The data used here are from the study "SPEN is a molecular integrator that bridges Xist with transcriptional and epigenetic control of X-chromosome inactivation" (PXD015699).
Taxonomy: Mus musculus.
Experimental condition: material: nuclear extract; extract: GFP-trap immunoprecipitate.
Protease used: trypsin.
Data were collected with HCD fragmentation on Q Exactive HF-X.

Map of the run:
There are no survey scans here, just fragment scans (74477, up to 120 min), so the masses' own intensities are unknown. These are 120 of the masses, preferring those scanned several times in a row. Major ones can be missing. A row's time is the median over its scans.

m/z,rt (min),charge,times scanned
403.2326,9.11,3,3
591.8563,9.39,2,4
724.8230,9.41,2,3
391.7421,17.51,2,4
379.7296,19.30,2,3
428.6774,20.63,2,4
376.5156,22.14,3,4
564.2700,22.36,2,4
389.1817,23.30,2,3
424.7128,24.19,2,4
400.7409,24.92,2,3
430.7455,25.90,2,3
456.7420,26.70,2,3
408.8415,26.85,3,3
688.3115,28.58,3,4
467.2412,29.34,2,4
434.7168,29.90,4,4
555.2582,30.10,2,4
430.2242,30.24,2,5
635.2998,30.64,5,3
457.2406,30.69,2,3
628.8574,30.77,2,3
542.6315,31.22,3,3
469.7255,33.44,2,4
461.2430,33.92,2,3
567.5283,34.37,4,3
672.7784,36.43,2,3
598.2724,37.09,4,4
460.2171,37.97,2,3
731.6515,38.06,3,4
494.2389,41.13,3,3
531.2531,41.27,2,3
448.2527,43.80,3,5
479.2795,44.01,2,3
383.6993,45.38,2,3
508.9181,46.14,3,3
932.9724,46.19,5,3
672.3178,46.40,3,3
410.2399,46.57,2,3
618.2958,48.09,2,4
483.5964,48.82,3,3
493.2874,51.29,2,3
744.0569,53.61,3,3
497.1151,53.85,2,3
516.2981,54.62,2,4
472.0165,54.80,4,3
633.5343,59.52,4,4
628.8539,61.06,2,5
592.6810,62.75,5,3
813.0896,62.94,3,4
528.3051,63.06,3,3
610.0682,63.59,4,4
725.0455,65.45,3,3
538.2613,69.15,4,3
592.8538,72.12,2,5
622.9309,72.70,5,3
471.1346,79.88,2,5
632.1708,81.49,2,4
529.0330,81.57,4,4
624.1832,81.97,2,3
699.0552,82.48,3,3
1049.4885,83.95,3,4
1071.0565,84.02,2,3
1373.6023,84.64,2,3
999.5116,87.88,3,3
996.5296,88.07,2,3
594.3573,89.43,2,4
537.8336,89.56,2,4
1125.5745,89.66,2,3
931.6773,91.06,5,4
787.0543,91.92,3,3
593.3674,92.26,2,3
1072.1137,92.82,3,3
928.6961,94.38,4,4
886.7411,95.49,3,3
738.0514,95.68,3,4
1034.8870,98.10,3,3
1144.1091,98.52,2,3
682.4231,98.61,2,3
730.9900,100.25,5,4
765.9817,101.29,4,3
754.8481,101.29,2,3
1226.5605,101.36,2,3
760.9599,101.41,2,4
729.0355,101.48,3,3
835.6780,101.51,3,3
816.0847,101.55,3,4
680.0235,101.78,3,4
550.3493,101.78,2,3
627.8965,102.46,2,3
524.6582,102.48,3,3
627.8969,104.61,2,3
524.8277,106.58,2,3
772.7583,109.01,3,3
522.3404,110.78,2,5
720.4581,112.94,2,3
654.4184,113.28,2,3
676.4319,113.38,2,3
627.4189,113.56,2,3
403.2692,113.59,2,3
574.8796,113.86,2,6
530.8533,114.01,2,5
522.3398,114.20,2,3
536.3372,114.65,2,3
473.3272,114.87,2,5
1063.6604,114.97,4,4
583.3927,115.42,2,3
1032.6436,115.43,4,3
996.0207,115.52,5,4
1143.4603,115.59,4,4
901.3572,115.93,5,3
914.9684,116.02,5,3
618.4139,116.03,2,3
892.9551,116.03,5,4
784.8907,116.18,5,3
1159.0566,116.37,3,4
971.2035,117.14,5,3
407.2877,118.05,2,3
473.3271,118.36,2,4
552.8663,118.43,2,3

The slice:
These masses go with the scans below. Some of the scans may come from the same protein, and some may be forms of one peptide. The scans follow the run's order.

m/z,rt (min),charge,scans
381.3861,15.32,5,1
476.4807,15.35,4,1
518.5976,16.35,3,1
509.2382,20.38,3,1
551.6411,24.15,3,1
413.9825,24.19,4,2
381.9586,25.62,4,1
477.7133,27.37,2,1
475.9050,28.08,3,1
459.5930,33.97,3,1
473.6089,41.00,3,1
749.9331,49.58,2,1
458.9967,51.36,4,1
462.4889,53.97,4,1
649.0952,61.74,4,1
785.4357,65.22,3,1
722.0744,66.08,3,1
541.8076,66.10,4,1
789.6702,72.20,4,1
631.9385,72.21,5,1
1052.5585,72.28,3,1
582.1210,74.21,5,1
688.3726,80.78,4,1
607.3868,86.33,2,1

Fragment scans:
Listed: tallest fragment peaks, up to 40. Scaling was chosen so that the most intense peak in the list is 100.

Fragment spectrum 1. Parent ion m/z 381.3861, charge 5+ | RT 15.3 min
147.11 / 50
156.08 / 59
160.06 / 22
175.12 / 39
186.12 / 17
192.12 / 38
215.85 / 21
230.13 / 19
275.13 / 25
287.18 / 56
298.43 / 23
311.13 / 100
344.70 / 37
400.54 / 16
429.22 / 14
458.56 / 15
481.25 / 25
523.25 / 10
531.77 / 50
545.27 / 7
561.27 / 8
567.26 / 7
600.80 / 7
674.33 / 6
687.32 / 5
Peptide: GKDQTSSHTSADDKNRR
Confidence: firm, 99%
Other possibilities: none
Protein: Cytokine-like nuclear factor N-PAC (Glyr1, Q922P9)
Fragment ions:
287.18,y4^2+
531.77,y9^2+
175.12,y1
344.70,y5^2+
481.25,y8^2+
230.13,y5^3+
186.12,b2
400.54,y10^3+
458.56,y12^3+
429.22,y7-NH3^2+
523.25,y9-NH3^2+

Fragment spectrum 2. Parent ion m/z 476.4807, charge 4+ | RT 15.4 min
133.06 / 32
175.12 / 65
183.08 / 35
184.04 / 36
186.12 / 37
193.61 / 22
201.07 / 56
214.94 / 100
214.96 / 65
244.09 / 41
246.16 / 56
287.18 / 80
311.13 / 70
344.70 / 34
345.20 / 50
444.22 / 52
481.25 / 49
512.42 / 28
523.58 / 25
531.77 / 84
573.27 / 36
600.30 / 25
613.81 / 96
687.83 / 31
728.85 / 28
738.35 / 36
Same neutral mass as scan 1, in a different charge state and at about the same time. Recurring here: scan 1's b2, y1, y4^2+, y5^2+, y8^2+ and y9^2+.
Peptide: GKDQTSSHTSADDKNRR
Confidence: good, 90%
Other possibilities: none
Protein: Cytokine-like nuclear factor N-PAC (Glyr1, Q922P9)
Fragment ions:
531.77,y9^2+
287.18,y4^2+
175.12,y1
481.25,y8^2+
186.12,b2
573.27,y15^3+
344.70,y5^2+
728.85,y13-H2O^2+
600.30,y10^2+

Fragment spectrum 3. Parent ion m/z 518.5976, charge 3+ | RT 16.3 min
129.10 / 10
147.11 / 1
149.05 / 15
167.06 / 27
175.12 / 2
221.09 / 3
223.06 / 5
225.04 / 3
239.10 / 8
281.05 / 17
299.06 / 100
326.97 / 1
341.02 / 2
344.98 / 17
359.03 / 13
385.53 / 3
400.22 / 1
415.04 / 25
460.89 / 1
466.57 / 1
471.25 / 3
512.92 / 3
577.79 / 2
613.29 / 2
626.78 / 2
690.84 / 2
Peptide: GVKDGGRRDSTSYR
Confidence: tentative, 60%
Other possibilities: none
Protein: Probable ATP-dependent RNA helicase DDX17 (Ddx17, Q501J6), if the peptide is right
Fragment ions:
129.10,a2
512.92,parent-NH3^3+
471.25,b9^2+
613.29,y5
626.78,y11-NH3^2+
577.79,y10^2+
690.84,y12-NH3^2+
175.12,y1
466.57,y12^3+
400.22,b4

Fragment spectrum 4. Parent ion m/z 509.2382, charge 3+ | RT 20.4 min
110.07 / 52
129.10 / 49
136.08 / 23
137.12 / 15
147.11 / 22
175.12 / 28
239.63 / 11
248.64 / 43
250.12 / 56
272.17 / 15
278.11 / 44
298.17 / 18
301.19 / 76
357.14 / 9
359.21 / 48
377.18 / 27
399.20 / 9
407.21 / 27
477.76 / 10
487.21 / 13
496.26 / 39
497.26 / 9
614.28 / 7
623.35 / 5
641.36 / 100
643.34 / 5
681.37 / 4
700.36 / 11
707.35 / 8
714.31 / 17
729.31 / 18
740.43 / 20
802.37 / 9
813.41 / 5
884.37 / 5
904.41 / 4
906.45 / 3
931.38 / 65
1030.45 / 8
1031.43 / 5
Peptide: LNRDDDSDVHSPR
Confidence: firm, 99%
Other possibilities: none
Protein: Sorbin and SH3 domain-containing protein 1 (Sorbs1, Q62417)
Fragment ions:
931.38,b8
110.07,immonium H
359.21,y3
248.64,y4^2+
496.26,y4
175.12,y1
729.31,b6
298.17,y5^2+
272.17,y2
239.63,y4-H2O^2+
399.20,y7^2+
1030.45,b9
614.28,b5

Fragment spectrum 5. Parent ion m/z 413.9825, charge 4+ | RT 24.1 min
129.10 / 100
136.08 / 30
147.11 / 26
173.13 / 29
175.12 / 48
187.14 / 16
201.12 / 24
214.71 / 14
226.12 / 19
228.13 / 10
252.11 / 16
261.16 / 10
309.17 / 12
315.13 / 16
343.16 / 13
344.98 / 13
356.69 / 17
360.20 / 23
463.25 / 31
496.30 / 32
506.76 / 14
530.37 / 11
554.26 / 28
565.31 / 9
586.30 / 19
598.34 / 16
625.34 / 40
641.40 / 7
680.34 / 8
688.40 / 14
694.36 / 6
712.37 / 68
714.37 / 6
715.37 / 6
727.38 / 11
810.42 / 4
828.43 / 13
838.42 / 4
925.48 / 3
Peptide: KITIGQSPTEKGHTR
Confidence: good, 90%
Other possibilities: none
Protein: C-1-tetrahydrofolate synthase, cytoplasmic (Mthfd1, Q922D8)
Fragment ions:
175.12,y1
463.25,y8^2+
598.34,y5
506.76,y9^2+
828.43,y7
309.17,y8^3+
727.38,y6
641.40,b6
810.42,y7-H2O
925.48,y8

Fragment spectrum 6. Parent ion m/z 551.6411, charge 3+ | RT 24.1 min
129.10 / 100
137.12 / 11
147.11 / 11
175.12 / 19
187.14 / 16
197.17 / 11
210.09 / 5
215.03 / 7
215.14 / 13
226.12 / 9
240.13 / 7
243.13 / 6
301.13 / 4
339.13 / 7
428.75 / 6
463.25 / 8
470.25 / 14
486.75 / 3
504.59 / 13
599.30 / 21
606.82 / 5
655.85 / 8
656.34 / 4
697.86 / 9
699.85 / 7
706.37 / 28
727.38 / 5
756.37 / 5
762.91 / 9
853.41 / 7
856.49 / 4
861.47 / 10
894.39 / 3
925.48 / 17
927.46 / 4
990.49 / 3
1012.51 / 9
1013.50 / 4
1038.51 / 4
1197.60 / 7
The same neutral mass as scan 5, at another charge and at about the same time. Shared peaks include scan 5's y1, y6, y8 and y8^2+.
Peptide: KITIGQSPTEKGHTR
Confidence: firm, 99%
Other possibilities: none
Protein: C-1-tetrahydrofolate synthase, cytoplasmic (Mthfd1, Q922D8)
Fragment ions:
706.37,y13^2+
599.30,y11^2+
175.12,y1
925.48,y8
470.25,y4
762.91,y14^2+
1012.51,y9
697.86,y13-NH3^2+
655.85,y12^2+
463.25,y8^2+
1197.60,y11
727.38,y6

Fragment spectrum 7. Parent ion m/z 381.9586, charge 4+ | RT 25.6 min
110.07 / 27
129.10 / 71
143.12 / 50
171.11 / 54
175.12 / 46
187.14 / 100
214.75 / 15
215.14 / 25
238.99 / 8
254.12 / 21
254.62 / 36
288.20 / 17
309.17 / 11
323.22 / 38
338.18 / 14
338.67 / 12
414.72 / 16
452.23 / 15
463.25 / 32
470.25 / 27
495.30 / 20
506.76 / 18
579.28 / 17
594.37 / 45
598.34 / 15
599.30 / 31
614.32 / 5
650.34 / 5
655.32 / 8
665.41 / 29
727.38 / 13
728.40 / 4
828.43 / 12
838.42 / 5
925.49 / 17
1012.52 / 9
Against scan 5, the neutral mass is about 128.10 Da lighter. Recurring here: scan 5's y1, y5, y6, y7, y8, y8^2+, y8^3+ and y9^2+.
Peptide: ITIGQSPTEKGHTR
Confidence: firm, 99%
Other possibilities: none
Protein: C-1-tetrahydrofolate synthase, cytoplasmic (Mthfd1, Q922D8)
Fragment ions:
187.14,a2
171.11,int(IG)
143.12,int(IG-CO)
175.12,y1
463.25,y8^2+
599.30,y11^2+
470.25,y4
110.07,immonium H
215.14,b2
506.76,y9^2+
925.49,y8
414.72,y7^2+
598.34,y5
452.23,y4-H2O
727.38,y6
828.43,y7
309.17,y8^3+
1012.52,y9

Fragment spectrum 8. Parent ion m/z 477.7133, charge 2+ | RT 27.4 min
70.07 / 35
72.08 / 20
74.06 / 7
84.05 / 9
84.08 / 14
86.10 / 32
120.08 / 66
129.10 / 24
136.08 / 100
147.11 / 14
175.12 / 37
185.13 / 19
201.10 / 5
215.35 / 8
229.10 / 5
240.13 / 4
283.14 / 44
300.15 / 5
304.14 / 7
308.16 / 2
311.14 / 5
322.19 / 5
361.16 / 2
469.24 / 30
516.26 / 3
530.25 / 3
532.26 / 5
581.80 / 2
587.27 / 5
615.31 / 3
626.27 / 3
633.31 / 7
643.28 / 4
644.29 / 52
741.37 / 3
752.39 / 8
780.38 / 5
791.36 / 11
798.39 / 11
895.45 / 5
Peptide: no peptide assigned
Some peaks fit a peptide that may have been co-isolated: RGGFNTFR (2+, m/z 477.75): y1 175.12, y2 322.19, b5 532.26, b6 633.31, y6 741.37, b7 780.38, y7 798.39

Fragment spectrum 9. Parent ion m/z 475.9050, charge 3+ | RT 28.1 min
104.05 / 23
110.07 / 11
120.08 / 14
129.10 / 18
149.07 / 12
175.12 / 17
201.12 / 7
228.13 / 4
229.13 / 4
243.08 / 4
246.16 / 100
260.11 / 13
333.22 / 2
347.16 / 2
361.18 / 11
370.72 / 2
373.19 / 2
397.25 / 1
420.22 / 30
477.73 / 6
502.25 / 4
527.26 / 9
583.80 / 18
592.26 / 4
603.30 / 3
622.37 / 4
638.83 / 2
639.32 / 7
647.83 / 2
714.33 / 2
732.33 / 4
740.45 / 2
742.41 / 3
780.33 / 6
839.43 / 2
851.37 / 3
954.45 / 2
Peptide: MQLVDHRGGGGGGGK
Confidence: good, 90%
Other possibilities: none
Protein: a variant or close relative of Probable ATP-dependent RNA helicase DDX17 (Ddx17, Q501J6)
Fragment ions:
420.22,y10^2+
104.05,immonium M
129.10,y1-H2O
583.80,y13^2+
260.11,b2
110.07,immonium H
527.26,y12^2+
639.32,y14-NH3^2+
477.73,y11^2+
243.08,b2-NH3
373.19,b3
647.83,y14^2+
839.43,y10
638.83,y14-H2O^2+
954.45,y11

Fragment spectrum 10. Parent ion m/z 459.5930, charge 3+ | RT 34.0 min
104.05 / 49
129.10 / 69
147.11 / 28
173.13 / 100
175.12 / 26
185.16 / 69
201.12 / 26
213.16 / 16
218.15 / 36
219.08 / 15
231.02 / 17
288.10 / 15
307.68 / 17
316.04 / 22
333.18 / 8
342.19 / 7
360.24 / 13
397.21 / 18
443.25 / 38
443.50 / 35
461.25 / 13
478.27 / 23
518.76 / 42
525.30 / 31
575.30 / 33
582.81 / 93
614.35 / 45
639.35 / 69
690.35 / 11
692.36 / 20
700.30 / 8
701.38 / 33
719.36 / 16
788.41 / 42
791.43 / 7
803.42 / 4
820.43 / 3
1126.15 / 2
Peptide: VLDTNDRFLRK
Confidence: good, 95%
Other possibilities: none
Protein: C-1-tetrahydrofolate synthase, cytoplasmic (Mthfd1, Q922D8) (or a close relative)
Fragment ions:
582.81,y9^2+
129.10,y1-H2O
639.35,y10^2+
185.16,a2
525.30,y8^2+
147.11,y1
213.16,b2
360.24,y5^2+
Probably co-isolated: MSSPLADAK (2+, m/z 460.23): y2 218.15, b2 219.08, y3 333.18, y6 614.35, y7 701.38, y8 788.41

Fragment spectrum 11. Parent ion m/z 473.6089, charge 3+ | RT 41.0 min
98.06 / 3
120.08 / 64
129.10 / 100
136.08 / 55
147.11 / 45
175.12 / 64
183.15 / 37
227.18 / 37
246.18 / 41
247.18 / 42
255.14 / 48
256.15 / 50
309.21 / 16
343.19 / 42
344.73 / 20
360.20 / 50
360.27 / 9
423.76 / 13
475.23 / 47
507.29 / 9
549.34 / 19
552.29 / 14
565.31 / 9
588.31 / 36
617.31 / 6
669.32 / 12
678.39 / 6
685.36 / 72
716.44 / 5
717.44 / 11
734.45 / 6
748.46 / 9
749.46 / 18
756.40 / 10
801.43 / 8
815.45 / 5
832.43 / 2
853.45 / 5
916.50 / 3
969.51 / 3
Peptide: QVKPLPAPLDGQR
Confidence: firm, 99%
Other possibilities: none
Protein: U4/U6 small nuclear ribonucleoprotein Prp31 (Prpf31, Q8CCF0)
Fragment ions:
685.36,y6
175.12,y1
360.20,y3
475.23,y4
343.19,y6^2+
588.31,y5
549.34,b5-NH3
717.44,b7-NH3
756.40,y7
734.45,b7
853.45,y8
716.44,b7-H2O

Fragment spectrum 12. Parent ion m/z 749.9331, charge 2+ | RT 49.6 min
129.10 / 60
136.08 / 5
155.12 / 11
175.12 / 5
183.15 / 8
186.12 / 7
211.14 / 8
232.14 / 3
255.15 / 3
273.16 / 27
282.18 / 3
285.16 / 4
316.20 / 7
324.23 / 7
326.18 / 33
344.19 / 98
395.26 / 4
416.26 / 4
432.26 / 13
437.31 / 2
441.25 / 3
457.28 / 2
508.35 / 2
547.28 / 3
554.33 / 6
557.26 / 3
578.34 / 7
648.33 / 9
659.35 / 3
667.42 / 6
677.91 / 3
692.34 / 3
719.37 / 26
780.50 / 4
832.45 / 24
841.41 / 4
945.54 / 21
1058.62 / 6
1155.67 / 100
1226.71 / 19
Peptide: SGKAPILIATDVASR
Confidence: firm, 99%
Other possibilities: none
Protein: Probable ATP-dependent RNA helicase DDX17 (Ddx17, Q501J6)
Fragment ions:
1155.67,y11
344.19,b4
326.18,b4-H2O
273.16,b3
719.37,y7
832.45,y8
945.54,y9
1226.71,y12
432.26,y4
648.33,y6
211.14,int(PI)
183.15,int(PI-CO)
186.12,int(GK)
324.23,int(PIL)
578.34,y11^2+
316.20,a4
1058.62,y10
554.33,b6
667.42,b7
175.12,y1
395.26,int(APIL)
780.50,b8
677.91,y13^2+
282.18,int(API)
547.28,y5
255.15,b3-H2O
441.25,b5
508.35,int(PILIA)
437.31,int(PILI)

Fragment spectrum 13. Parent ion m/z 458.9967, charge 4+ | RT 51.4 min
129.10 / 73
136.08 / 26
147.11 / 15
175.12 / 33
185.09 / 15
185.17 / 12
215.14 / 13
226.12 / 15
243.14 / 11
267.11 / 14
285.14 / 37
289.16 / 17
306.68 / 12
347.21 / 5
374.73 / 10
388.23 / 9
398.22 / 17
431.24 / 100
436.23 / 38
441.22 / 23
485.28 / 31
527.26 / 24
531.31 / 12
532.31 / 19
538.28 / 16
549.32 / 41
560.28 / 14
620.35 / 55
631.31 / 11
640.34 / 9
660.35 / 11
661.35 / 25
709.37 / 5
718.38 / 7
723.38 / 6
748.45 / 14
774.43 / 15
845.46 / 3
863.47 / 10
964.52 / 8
Peptide: IFHELTQTDKALFNR
Confidence: firm, 99%
Other possibilities: none
Protein: C-1-tetrahydrofolate synthase, cytoplasmic (Mthfd1, Q922D8)
Fragment ions:
620.35,y5
549.32,y4
436.23,y3
175.12,y1
527.26,b4
398.22,b3
289.16,y2
538.28,y9-NH3^2+
748.45,y6
531.31,y4-H2O
374.73,y6^2+
863.47,y7
640.34,b5
964.52,y8
718.38,y12^2+
723.38,b6-H2O
709.37,y12-H2O^2+
845.46,y7-H2O

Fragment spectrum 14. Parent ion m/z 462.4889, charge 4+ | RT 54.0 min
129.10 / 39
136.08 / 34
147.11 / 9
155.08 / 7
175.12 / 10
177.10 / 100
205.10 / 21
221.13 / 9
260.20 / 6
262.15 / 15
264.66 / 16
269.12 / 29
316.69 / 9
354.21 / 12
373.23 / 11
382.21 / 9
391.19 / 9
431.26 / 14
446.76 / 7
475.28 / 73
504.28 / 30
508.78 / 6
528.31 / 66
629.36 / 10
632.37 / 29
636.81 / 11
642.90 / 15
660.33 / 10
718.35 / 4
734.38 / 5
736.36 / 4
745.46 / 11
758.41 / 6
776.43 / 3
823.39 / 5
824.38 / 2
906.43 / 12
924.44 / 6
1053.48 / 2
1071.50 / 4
Peptide: STNKGTAYTFFTPGNLK
Confidence: firm, 99%
Other possibilities: none
Protein: Probable ATP-dependent RNA helicase DDX17 (Ddx17, Q501J6)
Fragment ions:
528.31,y5
129.10,y1-H2O
136.08,immonium Y
269.12,int(PGN)
264.66,y5^2+
431.26,y4
906.43,b9-H2O
629.36,y6
660.33,b7
382.21,int(PGNL)
147.11,y1
260.20,y2
924.44,b9
758.41,y7-H2O
823.39,b8
1071.50,b10
776.43,y7

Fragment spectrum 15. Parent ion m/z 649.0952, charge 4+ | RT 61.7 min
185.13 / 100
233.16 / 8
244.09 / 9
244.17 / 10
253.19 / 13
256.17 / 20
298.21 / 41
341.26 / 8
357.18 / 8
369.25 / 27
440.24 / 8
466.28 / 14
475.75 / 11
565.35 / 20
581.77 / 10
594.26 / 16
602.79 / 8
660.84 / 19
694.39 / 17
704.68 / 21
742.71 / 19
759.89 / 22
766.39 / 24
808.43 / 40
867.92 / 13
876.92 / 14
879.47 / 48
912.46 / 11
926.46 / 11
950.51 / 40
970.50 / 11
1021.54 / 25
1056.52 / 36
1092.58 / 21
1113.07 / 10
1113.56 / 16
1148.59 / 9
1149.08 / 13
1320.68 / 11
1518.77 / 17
Peptide: LAIALGDAVNHPTPMAAAANEVYKR
Confidence: firm, 99%
Other possibilities: none
Protein: Cytokine-like nuclear factor N-PAC (Glyr1, Q922P9)
Fragment ions:
185.13,b2
879.47,y7
298.21,b3
808.43,y6
950.51,y8
1056.52,y20^2+
369.25,b4
1021.54,y9
759.89,y14^2+
1092.58,y10
704.68,y20^3+
256.17,int(AIA)
565.35,y4
660.84,y12^2+
1518.77,y14
694.39,y5
466.28,y3
876.92,y16-NH3^2+
926.46,y17-NH3^2+
970.50,y18^2+
1320.68,y12
475.75,y8^2+
1113.07,y21^2+
244.09,int(NE)
440.24,y7^2+
357.18,int(ALGD)
341.26,a4

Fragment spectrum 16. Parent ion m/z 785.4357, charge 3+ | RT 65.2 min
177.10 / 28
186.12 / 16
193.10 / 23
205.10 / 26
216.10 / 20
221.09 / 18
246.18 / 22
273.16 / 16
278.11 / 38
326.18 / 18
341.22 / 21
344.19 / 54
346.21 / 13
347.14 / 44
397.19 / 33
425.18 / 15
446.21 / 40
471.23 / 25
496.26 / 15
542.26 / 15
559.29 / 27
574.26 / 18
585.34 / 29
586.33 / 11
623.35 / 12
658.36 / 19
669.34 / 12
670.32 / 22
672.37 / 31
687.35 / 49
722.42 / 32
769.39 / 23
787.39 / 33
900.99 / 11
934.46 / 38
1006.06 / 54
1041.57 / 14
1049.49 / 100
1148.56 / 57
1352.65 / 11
Compared with scan 12, the neutral mass is about 855.43 Da heavier. Recurring here: that scan's b3 and b4. Moved by the same mass, divided by the ion's charge: scan 12's y11^2+ to 1006.06 (y19^2+ here).
Peptide: SGKAPILIATDVASRGLDVEDVK
Confidence: tentative, 60%
Other possibilities: none
Protein: Probable ATP-dependent RNA helicase DDX17 (Ddx17, Q501J6), if the peptide is right
Fragment ions:
1006.06,y19^2+
344.19,b4
559.29,y10^2+
246.18,y2
326.18,b4-H2O
273.16,b3
1041.57,y20^2+
900.99,y17^2+

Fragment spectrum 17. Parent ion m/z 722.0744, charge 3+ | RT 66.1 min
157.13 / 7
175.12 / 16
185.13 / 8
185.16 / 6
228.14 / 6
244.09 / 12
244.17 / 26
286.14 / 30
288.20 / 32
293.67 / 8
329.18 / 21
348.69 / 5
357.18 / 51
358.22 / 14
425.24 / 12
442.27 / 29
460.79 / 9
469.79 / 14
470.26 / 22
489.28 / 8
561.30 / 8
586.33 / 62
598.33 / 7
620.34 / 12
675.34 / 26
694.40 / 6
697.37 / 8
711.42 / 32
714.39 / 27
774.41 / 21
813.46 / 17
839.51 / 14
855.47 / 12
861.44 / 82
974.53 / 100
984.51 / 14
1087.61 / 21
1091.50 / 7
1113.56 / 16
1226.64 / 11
Peptide: QARELIKVLEEANQAINPK
Confidence: firm, 99%
Other possibilities: none
Protein: Probable ATP-dependent RNA helicase DDX17 (Ddx17, Q501J6)
Fragment ions:
711.42,b6
244.17,y2
1113.56,y10
984.51,y9
839.51,b7
469.79,b8^2+
358.22,y3
855.47,y8
1226.64,y11
460.79,b8-H2O^2+
598.33,b5
694.40,b6-NH3
Probably co-isolated: LGDAILSVNGTDLR (2+, m/z 722.39): y1 175.12, b3 286.14, y2 288.20, b4 357.18, y5 561.30, y6 675.34, y7 774.41, y8 861.44, y9 974.53, y10 1087.61

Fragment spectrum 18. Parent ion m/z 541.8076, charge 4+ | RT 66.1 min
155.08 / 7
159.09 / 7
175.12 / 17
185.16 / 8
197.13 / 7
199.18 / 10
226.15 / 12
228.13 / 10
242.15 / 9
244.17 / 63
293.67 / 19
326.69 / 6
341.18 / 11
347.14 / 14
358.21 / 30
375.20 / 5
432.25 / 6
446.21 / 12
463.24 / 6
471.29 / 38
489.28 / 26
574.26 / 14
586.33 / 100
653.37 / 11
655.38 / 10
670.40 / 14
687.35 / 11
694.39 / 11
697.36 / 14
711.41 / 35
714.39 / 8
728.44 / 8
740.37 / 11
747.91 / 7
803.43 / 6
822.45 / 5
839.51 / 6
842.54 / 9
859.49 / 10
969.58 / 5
The same neutral mass as scan 17, at another charge and at about the same time. The peaks in common include that scan's b6, b7, y2 and y3.
Peptide: QARELIKVLEEANQAINPK
Confidence: good, 90%
Other possibilities: none
Protein: Probable ATP-dependent RNA helicase DDX17 (Ddx17, Q501J6)
Fragment ions:
244.17,y2
471.29,y4
711.41,b6
358.21,y3
670.40,y6
226.15,y2-H2O
341.18,y3-NH3
694.39,b6-NH3
653.37,y6-NH3
655.38,b11^2+
747.91,b13^2+
803.43,b14-NH3^2+
839.51,b7

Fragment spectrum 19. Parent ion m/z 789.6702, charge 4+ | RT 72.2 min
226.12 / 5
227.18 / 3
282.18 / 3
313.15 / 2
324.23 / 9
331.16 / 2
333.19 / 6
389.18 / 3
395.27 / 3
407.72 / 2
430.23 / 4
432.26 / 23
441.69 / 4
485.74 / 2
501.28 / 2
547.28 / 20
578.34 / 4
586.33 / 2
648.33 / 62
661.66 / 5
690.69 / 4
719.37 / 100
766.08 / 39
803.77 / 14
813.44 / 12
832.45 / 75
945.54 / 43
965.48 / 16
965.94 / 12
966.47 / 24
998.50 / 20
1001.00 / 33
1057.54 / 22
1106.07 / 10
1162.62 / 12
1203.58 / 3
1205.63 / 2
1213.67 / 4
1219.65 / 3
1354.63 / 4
Compared with scan 12, this peptide measures about 1656.80 Da heavier. Recurring here: that scan's y4, y5, y6, y7, y8, y9 and y11^2+.
Peptide: SQPERDWVLNEFRSGKAPILIATDVASR
Confidence: good, 90%
Other possibilities: none
Protein: Probable ATP-dependent RNA helicase DDX17 (Ddx17, Q501J6)
Fragment ions:
719.37,y7
832.45,y8
648.33,y6
945.54,y9
1001.00,b17^2+
432.26,y4
547.28,y5
965.48,b16^2+
1162.62,b20^2+
1106.07,b19^2+
324.23,int(PIL)
333.19,y3
226.12,int(QP)
1213.67,y22-NH3^2+
441.69,b7-NH3^2+
1354.63,b11
578.34,y11^2+
227.18,int(IL)
395.27,int(APIL)
282.18,int(API)
313.15,b3
407.72,y8-H2O^2+

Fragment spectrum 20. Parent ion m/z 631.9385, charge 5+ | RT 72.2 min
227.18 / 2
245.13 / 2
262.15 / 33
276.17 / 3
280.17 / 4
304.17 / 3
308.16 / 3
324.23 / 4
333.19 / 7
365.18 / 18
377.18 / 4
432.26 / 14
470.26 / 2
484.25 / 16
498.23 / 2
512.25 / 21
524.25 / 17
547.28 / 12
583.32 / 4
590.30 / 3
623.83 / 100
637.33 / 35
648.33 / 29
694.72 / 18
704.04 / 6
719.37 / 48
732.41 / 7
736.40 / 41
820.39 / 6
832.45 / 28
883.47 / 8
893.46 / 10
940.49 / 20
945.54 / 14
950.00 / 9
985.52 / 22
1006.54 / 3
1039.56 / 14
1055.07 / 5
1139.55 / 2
Same neutral mass as scan 19, in a different charge state and at about the same time. Shared peaks include scan 19's y3, y4, y5, y6, y7, y8 and y9.
Peptide: SQPERDWVLNEFRSGKAPILIATDVASR
Confidence: good, 90%
Other possibilities: none
Protein: Probable ATP-dependent RNA helicase DDX17 (Ddx17, Q501J6)
Fragment ions:
719.37,y7
262.15,y2
648.33,y6
832.45,y8
432.26,y4
945.54,y9
547.28,y5
333.19,y3
324.23,int(PIL)
498.23,int(PERD)
245.13,y2-NH3

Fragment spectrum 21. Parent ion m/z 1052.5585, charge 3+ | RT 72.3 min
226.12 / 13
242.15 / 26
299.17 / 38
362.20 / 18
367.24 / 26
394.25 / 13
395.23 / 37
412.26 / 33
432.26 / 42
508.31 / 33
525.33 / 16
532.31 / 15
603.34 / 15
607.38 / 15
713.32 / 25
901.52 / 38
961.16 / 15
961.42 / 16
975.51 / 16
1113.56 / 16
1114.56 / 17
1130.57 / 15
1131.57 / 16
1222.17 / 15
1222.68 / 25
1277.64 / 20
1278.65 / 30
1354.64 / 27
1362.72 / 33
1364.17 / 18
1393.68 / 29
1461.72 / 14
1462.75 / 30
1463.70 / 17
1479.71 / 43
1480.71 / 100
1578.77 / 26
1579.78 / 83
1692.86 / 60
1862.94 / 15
Peptide: SQPERDWVLNEFRSGKAPILIATDVASR
Confidence: tentative, 60%
Other possibilities: none
Protein: Probable ATP-dependent RNA helicase DDX17 (Ddx17, Q501J6), if the peptide is right
Fragment ions:
432.26,y4
901.52,y17^2+
1362.72,b24^2+
1354.64,b11
1222.68,y22^2+ isotope
713.32,b6
1222.17,y22^2+

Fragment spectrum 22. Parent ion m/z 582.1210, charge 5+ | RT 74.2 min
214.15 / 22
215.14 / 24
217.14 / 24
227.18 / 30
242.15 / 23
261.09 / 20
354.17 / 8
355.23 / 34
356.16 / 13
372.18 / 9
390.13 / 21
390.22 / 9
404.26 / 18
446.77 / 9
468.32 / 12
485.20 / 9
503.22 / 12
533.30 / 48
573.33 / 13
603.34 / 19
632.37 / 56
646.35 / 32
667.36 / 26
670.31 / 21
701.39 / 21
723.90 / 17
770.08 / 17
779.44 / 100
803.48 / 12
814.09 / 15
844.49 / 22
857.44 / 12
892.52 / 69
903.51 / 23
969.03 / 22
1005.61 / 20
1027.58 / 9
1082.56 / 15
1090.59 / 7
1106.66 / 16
Peptide: LIQLMEEIMAEKENKTIIFVETKR
Confidence: firm, 99%
Other possibilities: none
Protein: Probable ATP-dependent RNA helicase DDX17 (Ddx17, Q501J6)
Fragment ions:
779.44,y6
892.52,y7
632.37,y5
533.30,y4
355.23,b3
646.35,y16^3+
227.18,b2
215.14,int(TI)
903.51,y15^2+
242.15,int(IQ)
969.03,y16^2+
214.15,int(IQ-CO)
390.13,int(MEE)
1005.61,y8
261.09,int(ME)
404.26,y3
770.08,y19^3+
1106.66,y9
468.32,b4
503.22,int(LMEE)
857.44,b7
372.18,int(EEI)
390.22,y6^2+
446.77,y7^2+
354.17,int(EEI-H2O)

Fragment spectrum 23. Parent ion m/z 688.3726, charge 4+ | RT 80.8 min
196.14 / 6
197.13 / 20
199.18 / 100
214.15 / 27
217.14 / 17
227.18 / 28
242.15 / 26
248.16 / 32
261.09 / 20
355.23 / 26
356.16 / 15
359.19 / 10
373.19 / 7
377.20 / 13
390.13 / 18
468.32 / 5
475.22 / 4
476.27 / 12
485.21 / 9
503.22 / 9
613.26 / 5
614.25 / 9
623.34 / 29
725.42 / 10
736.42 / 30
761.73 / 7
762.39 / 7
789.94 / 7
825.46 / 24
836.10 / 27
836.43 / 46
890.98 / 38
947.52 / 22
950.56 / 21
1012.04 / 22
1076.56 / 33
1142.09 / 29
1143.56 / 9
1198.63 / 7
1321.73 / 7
Relative to scan 22, this peptide measures about 156.11 Da lighter. The peaks in common include that scan's b2, b3 and b4. Shifted by that mass: that scan's y3 to 248.16 (y2 here), y4 to 377.20 (y3 here), y5 to 476.27 (y4 here), y6 to 623.34 (y5 here), y7 to 736.42 (y6 here).
Peptide: LIQLMEEIMAEKENKTIIFVETK
Confidence: firm, 99%
Other possibilities: none
Protein: Probable ATP-dependent RNA helicase DDX17 (Ddx17, Q501J6)
Fragment ions:
199.18,a2
890.98,y15^2+
1076.56,y18^2+
248.16,y2
736.42,y6
1142.09,y19^2+
623.34,y5
227.18,b2
214.15,int(IQ-CO)
242.15,int(IQ)
355.23,b3
825.46,y14^2+
947.52,y16^2+
1012.04,y17^2+
950.56,y8
261.09,int(ME)
390.13,int(MEE)
377.20,y3
476.27,y4
725.42,y12^2+
359.19,y3-H2O
503.22,int(LMEE)
789.94,y13^2+
761.73,y19^3+
1198.63,y20^2+
1321.73,y11
373.19,int(QLM)
468.32,b4

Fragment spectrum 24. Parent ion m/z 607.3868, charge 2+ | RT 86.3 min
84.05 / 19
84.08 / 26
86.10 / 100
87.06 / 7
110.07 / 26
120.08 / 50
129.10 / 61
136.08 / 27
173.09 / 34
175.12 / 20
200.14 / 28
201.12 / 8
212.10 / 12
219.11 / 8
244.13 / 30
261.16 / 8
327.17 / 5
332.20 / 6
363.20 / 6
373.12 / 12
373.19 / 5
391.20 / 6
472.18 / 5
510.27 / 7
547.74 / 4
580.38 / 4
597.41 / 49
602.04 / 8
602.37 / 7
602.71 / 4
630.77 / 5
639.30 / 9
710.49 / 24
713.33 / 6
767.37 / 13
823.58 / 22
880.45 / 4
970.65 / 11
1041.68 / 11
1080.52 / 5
Peptide: TAAFLLPVIIR
Confidence: firm, 99%
Other possibilities: none
Protein: Probable ATP-dependent RNA helicase DDX59 (Ddx59, Q9DBN9)
Fragment ions:
86.10,immonium L/I
120.08,immonium F
597.41,y5
173.09,b2
244.13,b3
710.49,y6
823.58,y7
175.12,y1
970.65,y8
1041.68,y9
261.16,int(FL)
219.11,int(AF)
391.20,b4
363.20,a4
332.20,int(AFL)
373.19,b4-H2O
580.38,y5-NH3

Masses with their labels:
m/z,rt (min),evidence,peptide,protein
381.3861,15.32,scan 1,GKDQTSSHTSADDKNRR,Glyr1
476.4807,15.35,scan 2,GKDQTSSHTSADDKNRR,Glyr1
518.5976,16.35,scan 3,GVKDGGRRDSTSYR (uncertain),"Ddx17, if the peptide is right"
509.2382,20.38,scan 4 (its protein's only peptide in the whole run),LNRDDDSDVHSPR,Sorbs1 (rests on one peptide)
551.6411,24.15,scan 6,KITIGQSPTEKGHTR,Mthfd1
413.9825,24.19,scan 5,KITIGQSPTEKGHTR,Mthfd1
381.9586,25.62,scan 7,ITIGQSPTEKGHTR,Mthfd1
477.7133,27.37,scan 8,no label,-
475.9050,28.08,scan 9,MQLVDHRGGGGGGGK,a variant or close relative of Ddx17
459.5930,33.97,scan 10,VLDTNDRFLRK,Mthfd1 (or a close relative)
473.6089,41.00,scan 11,QVKPLPAPLDGQR,Prpf31
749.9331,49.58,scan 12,SGKAPILIATDVASR,Ddx17
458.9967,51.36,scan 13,IFHELTQTDKALFNR,Mthfd1
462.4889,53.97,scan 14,STNKGTAYTFFTPGNLK,Ddx17
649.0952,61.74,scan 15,LAIALGDAVNHPTPMAAAANEVYKR,Glyr1
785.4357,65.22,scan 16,SGKAPILIATDVASRGLDVEDVK (uncertain),"Ddx17, if the peptide is right"
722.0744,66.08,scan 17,QARELIKVLEEANQAINPK,Ddx17
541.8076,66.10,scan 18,QARELIKVLEEANQAINPK,Ddx17
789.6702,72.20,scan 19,SQPERDWVLNEFRSGKAPILIATDVASR,Ddx17
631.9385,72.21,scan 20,SQPERDWVLNEFRSGKAPILIATDVASR,Ddx17
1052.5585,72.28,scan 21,SQPERDWVLNEFRSGKAPILIATDVASR (uncertain),"Ddx17, if the peptide is right"
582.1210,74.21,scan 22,LIQLMEEIMAEKENKTIIFVETKR,Ddx17
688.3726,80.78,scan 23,LIQLMEEIMAEKENKTIIFVETK,Ddx17
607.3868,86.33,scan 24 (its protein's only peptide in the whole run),TAAFLLPVIIR,Ddx59 (rests on one peptide)

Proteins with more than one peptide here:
- Scans 1, 2 and 15: 2 peptides of Cytokine-like nuclear factor N-PAC (Glyr1, Q922P9). These scans cover residues 95-111 and 502-526 of its 546 residues.
- Scans 5, 6, 7, 10 and 13: 4 peptides of C-1-tetrahydrofolate synthase, cytoplasmic (Mthfd1, Q922D8). These scans cover residues 464-478 and 533-557 of its 935 residues. 1 of the peptides could also come from a close relative.
- Scans 9, 12, 14, 17, 18, 19, 20, 22 and 23: 7 peptides of Probable ATP-dependent RNA helicase DDX17 (Ddx17, Q501J6) or of its close relatives. Scans 3, 16 and 21 may belong here too.